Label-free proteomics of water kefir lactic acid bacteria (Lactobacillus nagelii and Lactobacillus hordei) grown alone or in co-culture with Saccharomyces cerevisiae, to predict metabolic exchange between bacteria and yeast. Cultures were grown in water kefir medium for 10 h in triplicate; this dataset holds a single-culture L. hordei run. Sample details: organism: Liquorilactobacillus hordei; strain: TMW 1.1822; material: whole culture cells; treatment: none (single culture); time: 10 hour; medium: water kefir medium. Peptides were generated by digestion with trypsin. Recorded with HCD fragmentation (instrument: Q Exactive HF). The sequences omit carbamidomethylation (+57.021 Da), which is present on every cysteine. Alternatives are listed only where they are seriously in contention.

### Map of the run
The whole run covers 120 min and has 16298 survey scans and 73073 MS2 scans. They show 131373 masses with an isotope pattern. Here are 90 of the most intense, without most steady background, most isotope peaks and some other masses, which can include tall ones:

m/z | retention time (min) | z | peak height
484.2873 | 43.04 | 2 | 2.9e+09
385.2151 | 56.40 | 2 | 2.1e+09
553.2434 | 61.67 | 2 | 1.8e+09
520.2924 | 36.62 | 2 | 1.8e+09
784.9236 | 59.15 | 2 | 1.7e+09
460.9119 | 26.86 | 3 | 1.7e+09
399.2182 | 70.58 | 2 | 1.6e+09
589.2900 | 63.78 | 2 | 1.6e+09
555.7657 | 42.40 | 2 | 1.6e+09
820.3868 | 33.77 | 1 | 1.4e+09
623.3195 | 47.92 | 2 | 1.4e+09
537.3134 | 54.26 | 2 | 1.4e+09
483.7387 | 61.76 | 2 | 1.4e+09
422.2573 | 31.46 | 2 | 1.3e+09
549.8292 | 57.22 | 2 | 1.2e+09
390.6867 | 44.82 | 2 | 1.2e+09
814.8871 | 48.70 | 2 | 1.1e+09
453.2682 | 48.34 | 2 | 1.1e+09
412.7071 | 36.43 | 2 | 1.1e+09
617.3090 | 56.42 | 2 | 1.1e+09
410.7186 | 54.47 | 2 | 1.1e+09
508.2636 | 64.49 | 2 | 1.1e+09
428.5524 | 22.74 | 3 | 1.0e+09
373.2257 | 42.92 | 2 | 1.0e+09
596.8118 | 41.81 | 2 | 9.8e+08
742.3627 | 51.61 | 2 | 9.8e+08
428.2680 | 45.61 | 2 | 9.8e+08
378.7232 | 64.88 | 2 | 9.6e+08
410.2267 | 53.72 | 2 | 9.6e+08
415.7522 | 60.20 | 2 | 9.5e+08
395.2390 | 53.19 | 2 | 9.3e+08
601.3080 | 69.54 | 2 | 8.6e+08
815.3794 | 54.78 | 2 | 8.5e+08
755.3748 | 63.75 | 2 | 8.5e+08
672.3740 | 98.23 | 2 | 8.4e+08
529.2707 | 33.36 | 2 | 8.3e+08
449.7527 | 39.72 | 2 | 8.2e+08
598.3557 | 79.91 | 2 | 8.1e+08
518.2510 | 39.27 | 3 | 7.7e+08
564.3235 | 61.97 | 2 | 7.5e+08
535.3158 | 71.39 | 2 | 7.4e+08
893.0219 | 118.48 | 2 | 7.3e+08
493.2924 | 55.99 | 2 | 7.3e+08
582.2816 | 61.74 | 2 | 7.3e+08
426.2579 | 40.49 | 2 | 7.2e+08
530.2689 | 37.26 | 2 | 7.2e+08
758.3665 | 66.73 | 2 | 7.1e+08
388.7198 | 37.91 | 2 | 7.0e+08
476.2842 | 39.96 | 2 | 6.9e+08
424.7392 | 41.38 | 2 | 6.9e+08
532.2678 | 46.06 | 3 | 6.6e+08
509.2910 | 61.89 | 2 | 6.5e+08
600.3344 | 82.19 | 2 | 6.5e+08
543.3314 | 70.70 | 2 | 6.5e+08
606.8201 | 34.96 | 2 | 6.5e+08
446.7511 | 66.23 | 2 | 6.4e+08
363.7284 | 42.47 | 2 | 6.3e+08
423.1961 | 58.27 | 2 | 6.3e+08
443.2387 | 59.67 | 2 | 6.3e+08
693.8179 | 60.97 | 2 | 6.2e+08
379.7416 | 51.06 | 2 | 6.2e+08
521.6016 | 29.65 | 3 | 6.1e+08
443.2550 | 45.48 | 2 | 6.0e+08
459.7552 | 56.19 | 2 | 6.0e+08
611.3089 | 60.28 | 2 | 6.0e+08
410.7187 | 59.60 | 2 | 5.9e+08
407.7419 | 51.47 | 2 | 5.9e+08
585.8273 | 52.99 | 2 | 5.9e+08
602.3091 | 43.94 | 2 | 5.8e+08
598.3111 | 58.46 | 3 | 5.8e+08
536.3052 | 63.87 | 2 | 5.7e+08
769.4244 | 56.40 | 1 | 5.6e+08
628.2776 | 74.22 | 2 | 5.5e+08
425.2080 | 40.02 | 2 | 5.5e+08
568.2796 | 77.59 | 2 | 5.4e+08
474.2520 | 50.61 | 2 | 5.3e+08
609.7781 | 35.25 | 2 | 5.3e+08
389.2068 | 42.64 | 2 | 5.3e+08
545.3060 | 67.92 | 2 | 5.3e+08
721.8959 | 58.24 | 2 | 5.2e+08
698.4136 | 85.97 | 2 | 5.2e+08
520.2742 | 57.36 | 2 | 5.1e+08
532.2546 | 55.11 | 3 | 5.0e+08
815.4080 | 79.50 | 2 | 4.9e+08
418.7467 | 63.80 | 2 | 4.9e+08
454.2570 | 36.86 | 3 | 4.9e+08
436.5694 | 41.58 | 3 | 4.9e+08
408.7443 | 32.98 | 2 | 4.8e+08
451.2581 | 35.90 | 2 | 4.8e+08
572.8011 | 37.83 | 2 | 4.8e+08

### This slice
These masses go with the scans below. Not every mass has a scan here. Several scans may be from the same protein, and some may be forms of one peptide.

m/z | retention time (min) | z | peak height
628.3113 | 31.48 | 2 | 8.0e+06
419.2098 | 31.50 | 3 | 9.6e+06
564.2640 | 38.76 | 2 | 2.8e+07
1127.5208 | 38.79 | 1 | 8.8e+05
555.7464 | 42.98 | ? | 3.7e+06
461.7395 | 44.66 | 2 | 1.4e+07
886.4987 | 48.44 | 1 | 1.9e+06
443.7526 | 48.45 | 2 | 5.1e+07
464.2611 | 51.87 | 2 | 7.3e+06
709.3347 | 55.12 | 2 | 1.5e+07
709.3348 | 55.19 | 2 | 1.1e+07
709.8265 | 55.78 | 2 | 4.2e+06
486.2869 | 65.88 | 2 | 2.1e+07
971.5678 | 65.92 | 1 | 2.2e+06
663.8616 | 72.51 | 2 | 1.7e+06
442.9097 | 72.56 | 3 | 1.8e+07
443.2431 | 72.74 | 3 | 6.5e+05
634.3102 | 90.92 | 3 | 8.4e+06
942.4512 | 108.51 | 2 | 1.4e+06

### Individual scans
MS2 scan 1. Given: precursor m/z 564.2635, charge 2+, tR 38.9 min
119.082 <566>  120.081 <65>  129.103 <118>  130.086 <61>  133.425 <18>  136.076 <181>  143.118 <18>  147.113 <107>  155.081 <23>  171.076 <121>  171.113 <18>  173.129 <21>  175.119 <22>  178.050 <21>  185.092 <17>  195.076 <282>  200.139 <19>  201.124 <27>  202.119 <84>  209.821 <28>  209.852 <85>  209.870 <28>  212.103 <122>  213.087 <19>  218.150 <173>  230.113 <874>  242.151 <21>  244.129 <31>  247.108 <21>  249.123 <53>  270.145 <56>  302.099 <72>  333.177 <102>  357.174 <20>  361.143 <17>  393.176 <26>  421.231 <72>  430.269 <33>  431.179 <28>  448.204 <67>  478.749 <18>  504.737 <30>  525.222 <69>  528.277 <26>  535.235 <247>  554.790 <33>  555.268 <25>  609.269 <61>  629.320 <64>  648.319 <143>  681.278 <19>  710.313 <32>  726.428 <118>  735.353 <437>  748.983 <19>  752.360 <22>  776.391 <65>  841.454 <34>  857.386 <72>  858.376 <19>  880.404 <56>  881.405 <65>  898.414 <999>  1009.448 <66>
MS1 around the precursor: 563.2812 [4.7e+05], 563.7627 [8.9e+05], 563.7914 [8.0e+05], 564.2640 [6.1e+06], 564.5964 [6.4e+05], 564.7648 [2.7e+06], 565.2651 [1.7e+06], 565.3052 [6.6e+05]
Candidate: TQYSLSDDAK 99%
Source protein: Formate--tetrahydrofolate ligase (fhs, A0A3S6QUU8, Liquorilactobacillus hordei)
Peak labels:
y1-H2O	129.103
y1-NH3	130.086
immonium Y	136.076
y1	147.113
y2-H2O	200.139
y2-NH3	201.124
a2	202.119
b2-H2O	212.103
b2-NH3	213.087
y2	218.150
b2	230.113
internal DDA	302.099
y3	333.177
b3	393.176
y4-NH3	431.179
y4	448.204
y9-H2O^2+	504.737
y5	535.235
y6	648.319
y7	735.353
y8-H2O	880.404
y8	898.414
y9-NH3	1009.448

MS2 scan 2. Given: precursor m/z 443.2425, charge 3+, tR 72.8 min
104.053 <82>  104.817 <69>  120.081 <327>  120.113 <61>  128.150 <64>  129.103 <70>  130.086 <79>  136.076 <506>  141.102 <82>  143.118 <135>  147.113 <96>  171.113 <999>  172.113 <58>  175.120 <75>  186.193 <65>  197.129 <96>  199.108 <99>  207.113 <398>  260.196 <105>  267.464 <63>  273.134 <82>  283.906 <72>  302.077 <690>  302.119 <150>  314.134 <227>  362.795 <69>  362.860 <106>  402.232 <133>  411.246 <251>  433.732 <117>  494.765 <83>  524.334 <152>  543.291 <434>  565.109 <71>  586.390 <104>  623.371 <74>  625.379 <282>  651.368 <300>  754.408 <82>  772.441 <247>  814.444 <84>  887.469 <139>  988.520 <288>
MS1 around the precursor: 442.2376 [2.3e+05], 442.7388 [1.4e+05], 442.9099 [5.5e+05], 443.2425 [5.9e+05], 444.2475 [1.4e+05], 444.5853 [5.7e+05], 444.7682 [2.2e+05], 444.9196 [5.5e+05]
Candidate: LGAPTDFTIHVR via the M+1 peak 99%
Source protein: Formate--tetrahydrofolate ligase (fhs, A0A3S6QUU8, Liquorilactobacillus hordei)
Peak labels:
immonium F	120.081
a2	143.118
b2	171.113
y1	175.120
internal PT	199.108
internal PTD	314.134
y3	411.246
y8^2+	494.765
y4	524.334
y9^2+	543.291
y5	625.379
y6	772.441
y7	887.469
y8	988.520

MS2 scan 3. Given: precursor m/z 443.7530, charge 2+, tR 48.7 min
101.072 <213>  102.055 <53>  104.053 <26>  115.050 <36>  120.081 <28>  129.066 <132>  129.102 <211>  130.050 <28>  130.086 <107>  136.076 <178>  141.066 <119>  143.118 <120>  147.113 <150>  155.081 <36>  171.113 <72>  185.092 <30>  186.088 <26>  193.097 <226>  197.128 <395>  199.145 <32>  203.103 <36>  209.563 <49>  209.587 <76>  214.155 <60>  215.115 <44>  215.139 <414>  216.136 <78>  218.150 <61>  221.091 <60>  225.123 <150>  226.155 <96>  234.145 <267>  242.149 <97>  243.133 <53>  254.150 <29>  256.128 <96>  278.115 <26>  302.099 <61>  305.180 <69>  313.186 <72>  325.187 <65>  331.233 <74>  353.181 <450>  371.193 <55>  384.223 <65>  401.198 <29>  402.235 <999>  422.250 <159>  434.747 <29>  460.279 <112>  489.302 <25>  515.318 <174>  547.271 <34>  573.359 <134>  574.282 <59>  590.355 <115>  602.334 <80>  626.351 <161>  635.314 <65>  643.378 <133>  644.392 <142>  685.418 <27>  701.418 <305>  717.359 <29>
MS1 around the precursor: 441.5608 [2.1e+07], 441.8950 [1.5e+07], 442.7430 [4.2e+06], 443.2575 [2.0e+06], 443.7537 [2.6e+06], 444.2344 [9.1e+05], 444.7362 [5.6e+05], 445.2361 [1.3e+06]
Candidate: GGAGALELAK 99%
Source protein: Formate--tetrahydrofolate ligase (fhs, A0A3S6QUU8, Liquorilactobacillus hordei)
Peak labels:
immonium E	102.055
b2	115.050
y1-H2O	129.102
y1-NH3	130.086
y1	147.113
b3	186.088
y2	218.150
y3	331.233
precursor-H2O^2+	434.747
y4	460.279
y5	573.359
y6	644.392
y7	701.418
Further peaks fit a co-eluting peptide: EIQIPASK [z=2] - y2 234.145, b2 243.133, y3 305.180, b3 371.193, y4 402.235, y5 515.318, y6 643.378

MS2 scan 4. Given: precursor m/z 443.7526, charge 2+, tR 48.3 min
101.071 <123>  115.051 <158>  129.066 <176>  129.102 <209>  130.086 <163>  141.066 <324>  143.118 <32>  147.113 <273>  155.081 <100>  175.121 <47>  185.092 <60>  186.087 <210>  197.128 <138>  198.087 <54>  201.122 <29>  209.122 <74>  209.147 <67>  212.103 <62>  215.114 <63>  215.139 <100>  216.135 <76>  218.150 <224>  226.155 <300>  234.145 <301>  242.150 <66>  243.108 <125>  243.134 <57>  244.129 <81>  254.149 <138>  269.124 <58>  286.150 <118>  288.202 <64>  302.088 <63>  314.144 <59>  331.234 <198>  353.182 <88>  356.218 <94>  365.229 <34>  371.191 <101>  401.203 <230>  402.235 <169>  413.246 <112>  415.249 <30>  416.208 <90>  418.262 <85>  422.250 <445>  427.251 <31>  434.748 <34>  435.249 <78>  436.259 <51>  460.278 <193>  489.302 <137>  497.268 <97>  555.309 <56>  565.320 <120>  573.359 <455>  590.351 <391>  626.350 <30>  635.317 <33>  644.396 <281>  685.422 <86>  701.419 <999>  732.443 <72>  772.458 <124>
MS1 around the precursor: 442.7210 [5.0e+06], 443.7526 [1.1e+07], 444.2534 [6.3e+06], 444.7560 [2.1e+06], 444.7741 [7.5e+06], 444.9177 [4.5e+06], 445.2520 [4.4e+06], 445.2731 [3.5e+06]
The same precursor as scan 3 and at about the same time. Shared peaks include that scan's b3, y1, y2, y3, y4, y5, y6 and y7.
Candidate: GGAGALELAK 99%
Source protein: Formate--tetrahydrofolate ligase (fhs, A0A3S6QUU8, Liquorilactobacillus hordei)
Peak labels:
b2	115.051
y1-H2O	129.102
y1-NH3	130.086
y1	147.113
b3	186.087
y2-NH3	201.122
a4	215.114
y2	218.150
internal GAL	242.150
b4	243.108
a5	286.150
b5	314.144
y3	331.234
internal LEL	356.218
internal GALE	371.191
internal ALEL	427.251
precursor-H2O^2+	434.748
y4	460.278
y5	573.359
y6	644.396
y7	701.419
y8	772.458

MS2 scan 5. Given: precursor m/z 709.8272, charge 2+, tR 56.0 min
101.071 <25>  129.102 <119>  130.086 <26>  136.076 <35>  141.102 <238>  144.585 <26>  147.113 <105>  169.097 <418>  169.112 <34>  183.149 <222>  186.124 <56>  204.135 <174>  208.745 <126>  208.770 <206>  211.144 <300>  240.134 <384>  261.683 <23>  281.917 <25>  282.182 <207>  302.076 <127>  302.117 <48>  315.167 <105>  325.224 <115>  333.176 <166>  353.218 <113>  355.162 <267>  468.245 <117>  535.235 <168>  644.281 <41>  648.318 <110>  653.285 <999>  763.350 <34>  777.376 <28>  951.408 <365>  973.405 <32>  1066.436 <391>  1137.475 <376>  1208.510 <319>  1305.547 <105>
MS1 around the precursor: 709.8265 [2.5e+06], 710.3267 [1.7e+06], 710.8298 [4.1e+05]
Candidate: IPAAN(+0.98)GMDLSDEGK 99%
Source protein: Formate--tetrahydrofolate ligase (fhs, A0A3S6QUU8, Liquorilactobacillus hordei)
Peak labels:
y1-H2O	129.102
y1-NH3	130.086
internal PA-CO	141.102
y1	147.113
internal PA	169.097
a2	183.149
y2-H2O	186.124
y2	204.135
b2	211.144
internal PAA	240.134
b3	282.182
y3-H2O	315.167
a4	325.224
y3	333.176
b4	353.218
internal PAAN(+0.98)	355.162
b5	468.245
y5	535.235
y13-H2O^2+	644.281
y6	648.318
y13^2+	653.285
y7	763.350
y9	951.408
y10	1066.436
y11	1137.475
y12	1208.510

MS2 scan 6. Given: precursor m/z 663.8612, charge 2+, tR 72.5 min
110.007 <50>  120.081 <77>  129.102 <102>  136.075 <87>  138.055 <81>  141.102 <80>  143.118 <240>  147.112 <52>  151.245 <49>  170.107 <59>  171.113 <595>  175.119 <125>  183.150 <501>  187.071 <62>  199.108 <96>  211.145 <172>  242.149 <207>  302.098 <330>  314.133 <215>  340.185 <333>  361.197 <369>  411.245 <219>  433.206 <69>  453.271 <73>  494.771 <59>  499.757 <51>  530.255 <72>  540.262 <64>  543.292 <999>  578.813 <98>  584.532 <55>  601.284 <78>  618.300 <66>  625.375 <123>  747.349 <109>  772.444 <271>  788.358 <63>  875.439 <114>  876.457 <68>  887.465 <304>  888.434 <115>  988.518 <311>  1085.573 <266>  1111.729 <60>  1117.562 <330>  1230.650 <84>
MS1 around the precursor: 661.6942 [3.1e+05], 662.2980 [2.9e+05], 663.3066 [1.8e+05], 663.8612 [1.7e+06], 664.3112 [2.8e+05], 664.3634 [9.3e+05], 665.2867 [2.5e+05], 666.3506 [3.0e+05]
Candidate: LGAPTDFTIHVR 99%
Source protein: Formate--tetrahydrofolate ligase (fhs, A0A3S6QUU8, Liquorilactobacillus hordei)
Peak labels:
immonium F	120.081
a2	143.118
b2	171.113
y1	175.119
internal PT	199.108
b3	242.149
internal PTD	314.133
y3	411.245
y8^2+	494.771
y9^2+	543.292
y10^2+	578.813
y5	625.375
y6	772.444
y7	887.465
y8	988.518
y9	1085.573

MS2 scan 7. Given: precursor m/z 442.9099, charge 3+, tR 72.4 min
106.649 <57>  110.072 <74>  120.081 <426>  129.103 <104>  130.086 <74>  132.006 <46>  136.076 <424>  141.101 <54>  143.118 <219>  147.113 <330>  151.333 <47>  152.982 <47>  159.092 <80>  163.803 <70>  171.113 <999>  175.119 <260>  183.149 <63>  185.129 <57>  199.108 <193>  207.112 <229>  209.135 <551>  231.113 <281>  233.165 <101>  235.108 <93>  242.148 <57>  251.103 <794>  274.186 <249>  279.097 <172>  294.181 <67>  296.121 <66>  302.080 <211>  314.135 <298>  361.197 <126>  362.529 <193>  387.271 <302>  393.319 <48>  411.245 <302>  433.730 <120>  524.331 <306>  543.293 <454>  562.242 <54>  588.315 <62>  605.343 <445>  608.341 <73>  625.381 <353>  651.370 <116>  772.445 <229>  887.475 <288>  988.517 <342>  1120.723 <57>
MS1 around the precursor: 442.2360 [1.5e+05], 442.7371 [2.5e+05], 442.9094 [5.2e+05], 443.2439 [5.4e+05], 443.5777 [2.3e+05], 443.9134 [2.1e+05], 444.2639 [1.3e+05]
The same neutral mass as scan 6, at another charge and at about the same time. Shared peaks include that scan's b3, y1, y3, y5, y6, y7, y8 and y9^2+.
Candidate: LGAPTDFTIHVR 99%
Source protein: Formate--tetrahydrofolate ligase (fhs, A0A3S6QUU8, Liquorilactobacillus hordei)
Peak labels:
immonium H	110.072
immonium F	120.081
a2	143.118
b2	171.113
y1	175.119
internal PT	199.108
b3	242.148
y2	274.186
internal PTD-H2O	296.121
internal PTD	314.135
y9^3+	362.529
y3	411.245
y4	524.331
y9^2+	543.293
y5-NH3	608.341
y5	625.381
y6	772.445
y7	887.475
y8	988.517

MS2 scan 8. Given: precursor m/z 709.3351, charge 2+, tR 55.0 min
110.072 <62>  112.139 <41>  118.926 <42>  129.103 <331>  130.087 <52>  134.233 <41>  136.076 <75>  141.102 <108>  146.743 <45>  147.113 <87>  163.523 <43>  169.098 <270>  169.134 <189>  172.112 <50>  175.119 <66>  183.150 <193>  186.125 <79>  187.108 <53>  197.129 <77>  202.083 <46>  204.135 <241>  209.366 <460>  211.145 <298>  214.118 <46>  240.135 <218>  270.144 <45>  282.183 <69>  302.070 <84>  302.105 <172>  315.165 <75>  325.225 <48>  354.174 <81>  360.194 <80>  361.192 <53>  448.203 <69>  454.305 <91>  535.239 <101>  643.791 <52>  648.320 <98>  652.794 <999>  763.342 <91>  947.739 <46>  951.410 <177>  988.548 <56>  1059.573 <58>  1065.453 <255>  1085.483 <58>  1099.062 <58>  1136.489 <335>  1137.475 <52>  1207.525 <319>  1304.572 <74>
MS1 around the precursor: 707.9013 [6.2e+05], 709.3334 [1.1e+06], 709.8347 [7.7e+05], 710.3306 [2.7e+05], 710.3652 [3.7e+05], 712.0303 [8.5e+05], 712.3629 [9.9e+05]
Relative to scan 5, the neutral mass is about 0.98 Da lighter. The peaks in common include that scan's b2, b3, y1, y2, y5, y6, y7 and y9. Moved by the same mass, divided by the ion's charge: scan 5's y10 to 1065.453, y11 to 1136.489, y12 to 1207.525, y13^2+ to 652.794.
Candidate: IPAANGMDLSDEGK 99%
Source protein: Formate--tetrahydrofolate ligase (fhs, A0A3S6QUU8, Liquorilactobacillus hordei)
Peak labels:
y1-H2O	129.103
y1-NH3	130.087
internal PA-CO	141.102
y1	147.113
internal PA	169.098
a2	183.150
y2-H2O	186.125
y2-NH3	187.108
y2	204.135
b2	211.145
internal PAA	240.135
b3	282.183
y3-H2O	315.165
y4	448.203
y5	535.239
y13-H2O^2+	643.791
y6	648.320
y13^2+	652.794
y7	763.342
y9	951.410
y10	1065.453
y11	1136.489
y12	1207.525
y13	1304.572

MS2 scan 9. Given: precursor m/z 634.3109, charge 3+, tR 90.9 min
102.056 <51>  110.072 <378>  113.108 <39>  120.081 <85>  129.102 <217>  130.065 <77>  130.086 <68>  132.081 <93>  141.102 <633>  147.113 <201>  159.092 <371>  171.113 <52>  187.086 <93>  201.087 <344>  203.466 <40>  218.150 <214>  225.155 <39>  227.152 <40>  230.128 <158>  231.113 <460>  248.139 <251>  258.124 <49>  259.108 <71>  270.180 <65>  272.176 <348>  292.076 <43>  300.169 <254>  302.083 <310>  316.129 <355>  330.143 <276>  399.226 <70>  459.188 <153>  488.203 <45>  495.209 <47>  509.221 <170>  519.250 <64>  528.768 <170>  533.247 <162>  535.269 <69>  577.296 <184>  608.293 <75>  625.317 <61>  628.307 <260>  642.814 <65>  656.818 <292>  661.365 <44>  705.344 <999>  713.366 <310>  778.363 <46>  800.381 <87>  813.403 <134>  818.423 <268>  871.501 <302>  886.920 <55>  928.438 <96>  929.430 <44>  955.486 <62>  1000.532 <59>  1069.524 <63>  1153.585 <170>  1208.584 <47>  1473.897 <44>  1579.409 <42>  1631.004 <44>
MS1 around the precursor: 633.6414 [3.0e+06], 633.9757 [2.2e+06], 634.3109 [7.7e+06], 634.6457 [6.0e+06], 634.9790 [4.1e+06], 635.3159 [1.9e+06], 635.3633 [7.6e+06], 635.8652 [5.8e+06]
Candidate: QFAELGWNHLPVCMAK 99%
Source protein: Formate--tetrahydrofolate ligase (fhs, A0A3S6QUU8, Liquorilactobacillus hordei)
Peak labels:
immonium E	102.056
immonium H	110.072
immonium F	120.081
y1-H2O	129.102
y1-NH3	130.086
y1	147.113
immonium W	159.092
internal LG	171.113
internal AE	201.087
y2	218.150
a2	248.139
b2-H2O	258.124
b2-NH3	259.108
internal CM	292.076
b3-NH3	330.143
b4-NH3	459.188
internal PVCM	488.203
internal GWNH	495.209
y4	509.221
b9-H2O^2+	533.247
y9^2+	535.269
y5	608.293
y10^2+	628.307
y11^2+	656.818
y6	705.344
y12^2+	713.366
y14^2+	813.403
y7	818.423
y15^2+	886.920
b8-H2O	928.438
b8-NH3	929.430
y8	955.486
y9	1069.524

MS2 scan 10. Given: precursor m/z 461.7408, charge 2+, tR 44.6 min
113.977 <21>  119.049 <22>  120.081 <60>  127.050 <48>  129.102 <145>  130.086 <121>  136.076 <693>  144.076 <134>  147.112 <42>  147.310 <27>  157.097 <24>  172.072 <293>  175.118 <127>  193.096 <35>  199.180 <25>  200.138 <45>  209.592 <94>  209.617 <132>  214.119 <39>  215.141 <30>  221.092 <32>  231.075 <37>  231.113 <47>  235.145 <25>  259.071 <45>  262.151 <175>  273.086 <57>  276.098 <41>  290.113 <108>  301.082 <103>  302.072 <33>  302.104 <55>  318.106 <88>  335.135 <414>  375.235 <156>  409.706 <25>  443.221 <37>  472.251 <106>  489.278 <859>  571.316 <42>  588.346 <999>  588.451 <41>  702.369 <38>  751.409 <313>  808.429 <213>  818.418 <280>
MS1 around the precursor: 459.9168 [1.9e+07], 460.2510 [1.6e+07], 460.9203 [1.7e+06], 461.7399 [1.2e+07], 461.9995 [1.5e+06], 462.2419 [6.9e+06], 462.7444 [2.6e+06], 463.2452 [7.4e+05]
Candidate: NGYVNLSR 99%
Source protein: Formate--tetrahydrofolate ligase (fhs, A0A3S6QUU8, Liquorilactobacillus hordei)
Peak labels:
immonium Y	136.076
a2	144.076
b2	172.072
y1	175.118
internal GY-CO	193.096
internal VN	214.119
internal GY	221.092
y2	262.151
b3-NH3	318.106
b3	335.135
y3	375.235
y4-NH3	472.251
y4	489.278
y5-NH3	571.316
y5	588.346
y6	751.409
y7	808.429

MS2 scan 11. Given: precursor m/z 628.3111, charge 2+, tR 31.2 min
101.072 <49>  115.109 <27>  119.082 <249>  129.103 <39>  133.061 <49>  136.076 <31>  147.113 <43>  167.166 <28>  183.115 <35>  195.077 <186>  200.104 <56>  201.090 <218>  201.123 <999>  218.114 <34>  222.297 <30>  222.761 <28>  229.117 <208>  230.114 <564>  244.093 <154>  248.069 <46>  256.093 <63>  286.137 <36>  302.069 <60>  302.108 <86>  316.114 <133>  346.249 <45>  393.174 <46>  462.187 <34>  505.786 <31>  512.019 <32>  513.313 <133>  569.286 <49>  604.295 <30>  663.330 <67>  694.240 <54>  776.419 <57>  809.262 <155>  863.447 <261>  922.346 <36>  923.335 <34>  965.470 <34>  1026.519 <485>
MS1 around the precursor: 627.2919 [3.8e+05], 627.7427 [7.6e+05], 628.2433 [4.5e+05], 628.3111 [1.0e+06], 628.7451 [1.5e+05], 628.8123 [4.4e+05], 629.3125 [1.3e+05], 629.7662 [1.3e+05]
Relative to scan 1, the neutral mass is about 128.10 Da heavier. Recurring here: that scan's b2, b3 and y1. Moved by the same mass: scan 1's y2 to 346.249 (y3 here), y5 to 663.330 (y6 here), y6 to 776.419 (y7 here), y7 to 863.447 (y8 here), y8 to 1026.519 (y9 here).
Candidate: TQYSLSDDAKK 99%
Source protein: Formate--tetrahydrofolate ligase (fhs, A0A3S6QUU8, Liquorilactobacillus hordei)
Peak labels:
immonium Q	101.072
y1-H2O	129.103
immonium Y	136.076
y1	147.113
b2	230.114
y3	346.249
b3	393.174
y10-NH3^2+	569.286
y6	663.330
y7	776.419
y8	863.447
y9	1026.519

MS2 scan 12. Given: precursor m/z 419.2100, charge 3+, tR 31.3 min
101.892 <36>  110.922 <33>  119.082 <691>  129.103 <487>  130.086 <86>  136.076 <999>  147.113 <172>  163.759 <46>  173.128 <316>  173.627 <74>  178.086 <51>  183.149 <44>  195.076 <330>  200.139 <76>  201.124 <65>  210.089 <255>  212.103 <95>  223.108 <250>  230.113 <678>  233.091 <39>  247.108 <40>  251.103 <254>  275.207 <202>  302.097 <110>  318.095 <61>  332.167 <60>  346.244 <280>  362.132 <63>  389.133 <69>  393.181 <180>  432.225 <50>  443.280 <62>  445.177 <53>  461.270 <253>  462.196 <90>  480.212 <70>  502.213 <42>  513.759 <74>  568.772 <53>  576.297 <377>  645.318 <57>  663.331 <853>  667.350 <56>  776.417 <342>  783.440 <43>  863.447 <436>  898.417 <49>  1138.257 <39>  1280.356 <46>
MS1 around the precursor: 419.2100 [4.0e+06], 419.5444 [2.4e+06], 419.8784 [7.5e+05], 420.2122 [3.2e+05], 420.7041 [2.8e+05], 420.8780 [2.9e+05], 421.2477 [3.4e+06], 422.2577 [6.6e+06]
Same neutral mass as scan 11, at another charge and at about the same time. Recurring here: that scan's b2, b3, y1, y3, y6, y7 and y8.
Candidate: TQYSLSDDAKK 99%
Source protein: Formate--tetrahydrofolate ligase (fhs, A0A3S6QUU8, Liquorilactobacillus hordei)
Peak labels:
y1-H2O	129.103
y1-NH3	130.086
immonium Y	136.076
y1	147.113
internal SL-CO	173.128
y3^2+	173.627
internal AK	200.139
internal SL	201.124
b2-H2O	212.103
internal YS-CO	223.108
b2	230.113
internal YS-H2O	233.091
internal YS	251.103
y2	275.207
internal DDA	302.097
internal SDD	318.095
y6^2+	332.167
y3	346.244
internal SDDA	389.133
b3	393.181
y8^2+	432.225
y4	461.270
b4-H2O	462.196
b4	480.212
y9^2+	513.759
y10-H2O^2+	568.772
y5	576.297
y6-H2O	645.318
y6	663.331
y7	776.417
y8	863.447

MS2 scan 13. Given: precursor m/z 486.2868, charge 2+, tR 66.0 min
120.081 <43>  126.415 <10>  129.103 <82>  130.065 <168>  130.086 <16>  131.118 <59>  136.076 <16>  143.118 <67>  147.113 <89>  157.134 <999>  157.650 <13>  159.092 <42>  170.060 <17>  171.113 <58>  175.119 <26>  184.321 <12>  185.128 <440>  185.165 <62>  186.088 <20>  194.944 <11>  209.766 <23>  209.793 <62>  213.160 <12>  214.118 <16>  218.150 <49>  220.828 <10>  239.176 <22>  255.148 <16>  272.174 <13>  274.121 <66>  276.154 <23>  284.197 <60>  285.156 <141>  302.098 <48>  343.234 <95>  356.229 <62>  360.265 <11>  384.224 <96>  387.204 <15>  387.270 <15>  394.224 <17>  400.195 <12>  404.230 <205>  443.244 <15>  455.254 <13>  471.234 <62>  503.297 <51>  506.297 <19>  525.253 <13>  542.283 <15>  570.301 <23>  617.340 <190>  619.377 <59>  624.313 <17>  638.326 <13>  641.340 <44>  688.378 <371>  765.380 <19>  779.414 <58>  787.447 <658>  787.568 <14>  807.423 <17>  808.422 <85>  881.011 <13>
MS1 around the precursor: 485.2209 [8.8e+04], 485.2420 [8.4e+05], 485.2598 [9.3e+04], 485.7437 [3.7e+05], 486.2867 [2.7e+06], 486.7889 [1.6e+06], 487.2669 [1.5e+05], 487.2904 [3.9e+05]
Candidate: AIVANVWAK 99%
Source protein: Formate--tetrahydrofolate ligase (fhs, A0A3S6QUU8, Liquorilactobacillus hordei)
Peak labels:
y1-H2O	129.103
y1-NH3	130.086
internal VA-CO	143.118
y1	147.113
a2	157.134
immonium W	159.092
internal VA	171.113
b2	185.128
internal IV-CO	185.165
internal AN	186.088
internal IV	213.160
internal NV	214.118
y2	218.150
b3	284.197
internal VAN	285.156
internal VANV	384.224
y3-NH3	387.204
y7^2+	394.224
internal NVW	400.195
y3	404.230
internal ANVW	471.234
y4	503.297
y5	617.340
y6	688.378
y7	787.447

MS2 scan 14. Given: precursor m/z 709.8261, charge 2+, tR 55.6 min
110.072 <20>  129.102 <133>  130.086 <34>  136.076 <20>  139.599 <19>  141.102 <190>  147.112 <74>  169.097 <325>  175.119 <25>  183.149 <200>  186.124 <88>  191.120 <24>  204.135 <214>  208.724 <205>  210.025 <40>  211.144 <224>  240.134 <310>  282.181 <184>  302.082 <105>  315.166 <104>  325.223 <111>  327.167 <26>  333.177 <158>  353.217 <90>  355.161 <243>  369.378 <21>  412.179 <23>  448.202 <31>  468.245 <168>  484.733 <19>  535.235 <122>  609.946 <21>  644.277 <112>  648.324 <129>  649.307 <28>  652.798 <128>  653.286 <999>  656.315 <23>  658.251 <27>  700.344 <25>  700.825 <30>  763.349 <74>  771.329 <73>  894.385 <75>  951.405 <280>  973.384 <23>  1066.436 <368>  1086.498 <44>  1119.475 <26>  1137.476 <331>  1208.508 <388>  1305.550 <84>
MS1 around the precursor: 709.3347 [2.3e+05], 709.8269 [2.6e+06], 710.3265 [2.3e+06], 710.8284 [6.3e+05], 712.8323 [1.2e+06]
The same precursor as scan 5 and at about the same time. The peaks in common include scan 5's y5, y6, y7, y9, y10, y11, y12 and y13^2+.
Candidate: IPAAN(+0.98)GMDLSDEGK 99%
Source protein: Formate--tetrahydrofolate ligase (fhs, A0A3S6QUU8, Liquorilactobacillus hordei)
Peak labels:
y1-H2O	129.102
y1-NH3	130.086
internal PA-CO	141.102
y1	147.112
internal PA	169.097
a2	183.149
y2-H2O	186.124
y2	204.135
b2	211.144
internal PAA	240.134
b3	282.181
y3-H2O	315.166
a4	325.223
y3	333.177
b4	353.217
internal PAAN(+0.98)	355.161
internal PAAN(+0.98)G	412.179
y4	448.202
b5	468.245
y5	535.235
y13-H2O^2+	644.277
y6	648.324
y13^2+	653.286
b7	656.315
precursor-H2O^2+	700.825
y7	763.349
b8	771.329
y8	894.385
y9	951.405
y10	1066.436
b11	1086.498
y11-H2O	1119.475
y11	1137.476
y12	1208.508
y13	1305.550

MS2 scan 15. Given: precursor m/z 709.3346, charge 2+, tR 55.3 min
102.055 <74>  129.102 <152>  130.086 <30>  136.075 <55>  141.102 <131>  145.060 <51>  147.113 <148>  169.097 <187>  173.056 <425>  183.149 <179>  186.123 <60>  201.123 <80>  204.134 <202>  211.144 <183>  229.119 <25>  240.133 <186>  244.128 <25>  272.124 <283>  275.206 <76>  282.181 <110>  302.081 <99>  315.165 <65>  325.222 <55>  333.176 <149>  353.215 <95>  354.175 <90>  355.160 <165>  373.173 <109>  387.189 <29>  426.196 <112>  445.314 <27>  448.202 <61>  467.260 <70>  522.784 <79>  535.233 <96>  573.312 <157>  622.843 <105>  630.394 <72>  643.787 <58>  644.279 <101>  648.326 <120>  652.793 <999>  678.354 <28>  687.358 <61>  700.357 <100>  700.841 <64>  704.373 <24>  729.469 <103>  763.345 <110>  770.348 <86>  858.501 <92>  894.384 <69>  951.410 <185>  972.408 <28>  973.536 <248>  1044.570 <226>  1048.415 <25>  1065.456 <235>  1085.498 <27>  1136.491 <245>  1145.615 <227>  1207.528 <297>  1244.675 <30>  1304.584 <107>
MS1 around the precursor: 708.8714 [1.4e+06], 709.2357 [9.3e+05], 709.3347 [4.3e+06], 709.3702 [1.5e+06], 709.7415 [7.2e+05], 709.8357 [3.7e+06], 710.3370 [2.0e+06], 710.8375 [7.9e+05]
The same precursor as scan 8 and at about the same time. The peaks in common include that scan's y6, y7, y9, y10, y11, y12, y13 and y13^2+.
Candidate: IPAANGMDLSDEGK 99%
Source protein: Formate--tetrahydrofolate ligase (fhs, A0A3S6QUU8, Liquorilactobacillus hordei)
Peak labels:
immonium E	102.055
y1-H2O	129.102
y1-NH3	130.086
internal PA-CO	141.102
y1	147.113
internal PA	169.097
a2	183.149
y2-H2O	186.123
internal LS	201.123
y2	204.134
b2	211.144
internal DL	229.119
internal PAA	240.133
b3	282.181
y3-H2O	315.165
a4	325.222
y3	333.176
b4	353.215
internal PAAN	354.175
y7-H2O^2+	373.173
y4	448.202
b5	467.260
y5	535.233
y13-H2O^2+	643.787
y13-NH3^2+	644.279
y6	648.326
y13^2+	652.793
y7	763.345
b8	770.348
y8	894.384
y9	951.410
y10-NH3	1048.415
y10	1065.456
b11	1085.498
y11	1136.491
y12	1207.528
y13	1304.584

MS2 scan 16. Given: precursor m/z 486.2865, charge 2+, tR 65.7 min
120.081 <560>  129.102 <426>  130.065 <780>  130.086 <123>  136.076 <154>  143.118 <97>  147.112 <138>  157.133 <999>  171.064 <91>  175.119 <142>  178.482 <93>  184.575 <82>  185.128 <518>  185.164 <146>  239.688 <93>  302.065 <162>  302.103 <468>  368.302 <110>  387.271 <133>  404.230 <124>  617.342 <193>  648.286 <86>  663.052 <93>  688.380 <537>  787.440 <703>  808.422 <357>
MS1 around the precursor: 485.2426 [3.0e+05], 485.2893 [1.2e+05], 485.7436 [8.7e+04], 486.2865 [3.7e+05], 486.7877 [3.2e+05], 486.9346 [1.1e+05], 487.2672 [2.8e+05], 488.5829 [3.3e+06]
Same precursor as scan 13 and at about the same time. The peaks in common include scan 13's b2, y1, y3, y5, y6 and y7.
Candidate: AIVANVWAK 99%
Source protein: Formate--tetrahydrofolate ligase (fhs, A0A3S6QUU8, Liquorilactobacillus hordei)
Peak labels:
y1-H2O	129.102
y1-NH3	130.086
y1	147.112
a2	157.133
b2	185.128
y3	404.230
y5	617.342
y6	688.380
y7	787.440

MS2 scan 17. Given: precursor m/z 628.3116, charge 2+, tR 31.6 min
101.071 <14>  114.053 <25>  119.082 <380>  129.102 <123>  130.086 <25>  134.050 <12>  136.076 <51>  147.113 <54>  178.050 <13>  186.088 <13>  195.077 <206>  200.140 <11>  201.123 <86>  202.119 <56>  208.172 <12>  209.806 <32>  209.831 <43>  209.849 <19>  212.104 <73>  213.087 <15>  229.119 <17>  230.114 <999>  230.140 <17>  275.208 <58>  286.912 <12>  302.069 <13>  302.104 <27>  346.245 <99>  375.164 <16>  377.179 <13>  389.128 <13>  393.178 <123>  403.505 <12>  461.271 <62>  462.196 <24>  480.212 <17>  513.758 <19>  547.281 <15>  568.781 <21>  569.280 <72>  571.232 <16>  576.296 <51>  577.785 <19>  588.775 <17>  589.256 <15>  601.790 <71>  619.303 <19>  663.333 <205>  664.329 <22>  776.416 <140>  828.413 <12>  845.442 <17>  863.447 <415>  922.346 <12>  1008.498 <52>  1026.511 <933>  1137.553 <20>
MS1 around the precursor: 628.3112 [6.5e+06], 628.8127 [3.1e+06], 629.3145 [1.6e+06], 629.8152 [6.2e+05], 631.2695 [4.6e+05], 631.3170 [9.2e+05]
The same neutral mass as scan 12, in a different charge state and at about the same time. Recurring here: scan 12's y2, y3, y4, y5, y6, y7, y8 and y9^2+.
Candidate: TQYSLSDDAKK 99%
Source protein: Formate--tetrahydrofolate ligase (fhs, A0A3S6QUU8, Liquorilactobacillus hordei)
Peak labels:
immonium Q	101.071
y1-H2O	129.102
y1-NH3	130.086
immonium Y	136.076
y1	147.113
internal AK	200.140
internal SL	201.123
a2	202.119
b2-H2O	212.104
b2-NH3	213.087
b2	230.114
y2	275.208
y3	346.245
b3-H2O	375.164
internal SDDA	389.128
b3	393.178
y4	461.271
b4-H2O	462.196
b4	480.212
y9^2+	513.758
y10-H2O^2+	568.781
y10-NH3^2+	569.280
y5	576.296
y10^2+	577.785
precursor-H2O^2+	619.303
y6	663.333
y7	776.416
y8-H2O	845.442
y8	863.447
y9-H2O	1008.498
y9	1026.511
y10-NH3	1137.553

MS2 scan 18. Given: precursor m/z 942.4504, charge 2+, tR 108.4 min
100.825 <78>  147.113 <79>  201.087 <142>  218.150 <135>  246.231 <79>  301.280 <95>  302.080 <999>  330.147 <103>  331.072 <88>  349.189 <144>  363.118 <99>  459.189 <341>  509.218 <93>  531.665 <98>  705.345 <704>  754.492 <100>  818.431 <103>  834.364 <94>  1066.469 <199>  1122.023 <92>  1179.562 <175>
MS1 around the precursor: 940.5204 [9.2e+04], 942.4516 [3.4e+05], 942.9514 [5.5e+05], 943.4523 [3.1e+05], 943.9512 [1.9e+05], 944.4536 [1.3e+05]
Relative to scan 9, this peptide measures about 17.02 Da lighter. Shared peaks include that scan's y1, y2, y4, y6 and y7.
Candidate: (-17.03)-QFAELGWNHLPVCMAK 99%
Source protein: Formate--tetrahydrofolate ligase (fhs, A0A3S6QUU8, Liquorilactobacillus hordei)
Peak labels:
y1	147.113
internal AE	201.087
y2	218.150
b3	330.147
y3	349.189
internal CMA	363.118
b4	459.189
y4	509.218
y6	705.345
y7	818.431
b9	1066.469
b10	1179.562

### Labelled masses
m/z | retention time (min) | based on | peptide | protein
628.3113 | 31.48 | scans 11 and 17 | TQYSLSDDAKK | fhs
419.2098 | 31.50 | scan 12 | TQYSLSDDAKK | fhs
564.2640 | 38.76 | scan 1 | TQYSLSDDAK | fhs
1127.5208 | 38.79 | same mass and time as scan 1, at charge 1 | TQYSLSDDAK | fhs
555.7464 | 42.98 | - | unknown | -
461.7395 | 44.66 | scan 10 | NGYVNLSR | fhs
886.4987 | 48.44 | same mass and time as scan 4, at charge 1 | GGAGALELAK | fhs
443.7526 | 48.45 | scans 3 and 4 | GGAGALELAK | fhs
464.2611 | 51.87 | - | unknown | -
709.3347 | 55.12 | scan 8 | IPAANGMDLSDEGK | fhs
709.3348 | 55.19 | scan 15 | IPAANGMDLSDEGK | fhs
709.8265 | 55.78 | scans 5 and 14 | IPAAN(+0.98)GMDLSDEGK | fhs
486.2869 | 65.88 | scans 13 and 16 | AIVANVWAK | fhs
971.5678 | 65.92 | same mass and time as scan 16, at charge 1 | AIVANVWAK | fhs
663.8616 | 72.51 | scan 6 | LGAPTDFTIHVR | fhs
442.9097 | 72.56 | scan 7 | LGAPTDFTIHVR | fhs
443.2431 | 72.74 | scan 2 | LGAPTDFTIHVR via the M+1 peak | fhs
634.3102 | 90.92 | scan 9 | QFAELGWNHLPVCMAK | fhs
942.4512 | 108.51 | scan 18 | (-17.03)-QFAELGWNHLPVCMAK | fhs

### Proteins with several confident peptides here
- Scans 1, 2, 3, 4, 5, 6, 7, 8, 9, 10, 11, 12, 13, 14, 15, 16, 17 and 18: 8 peptides of Formate--tetrahydrofolate ligase (fhs, A0A3S6QUU8, Liquorilactobacillus hordei). These scans cover residues 352-359, 400-418, 469-507 and 534-547 of its 552 residues.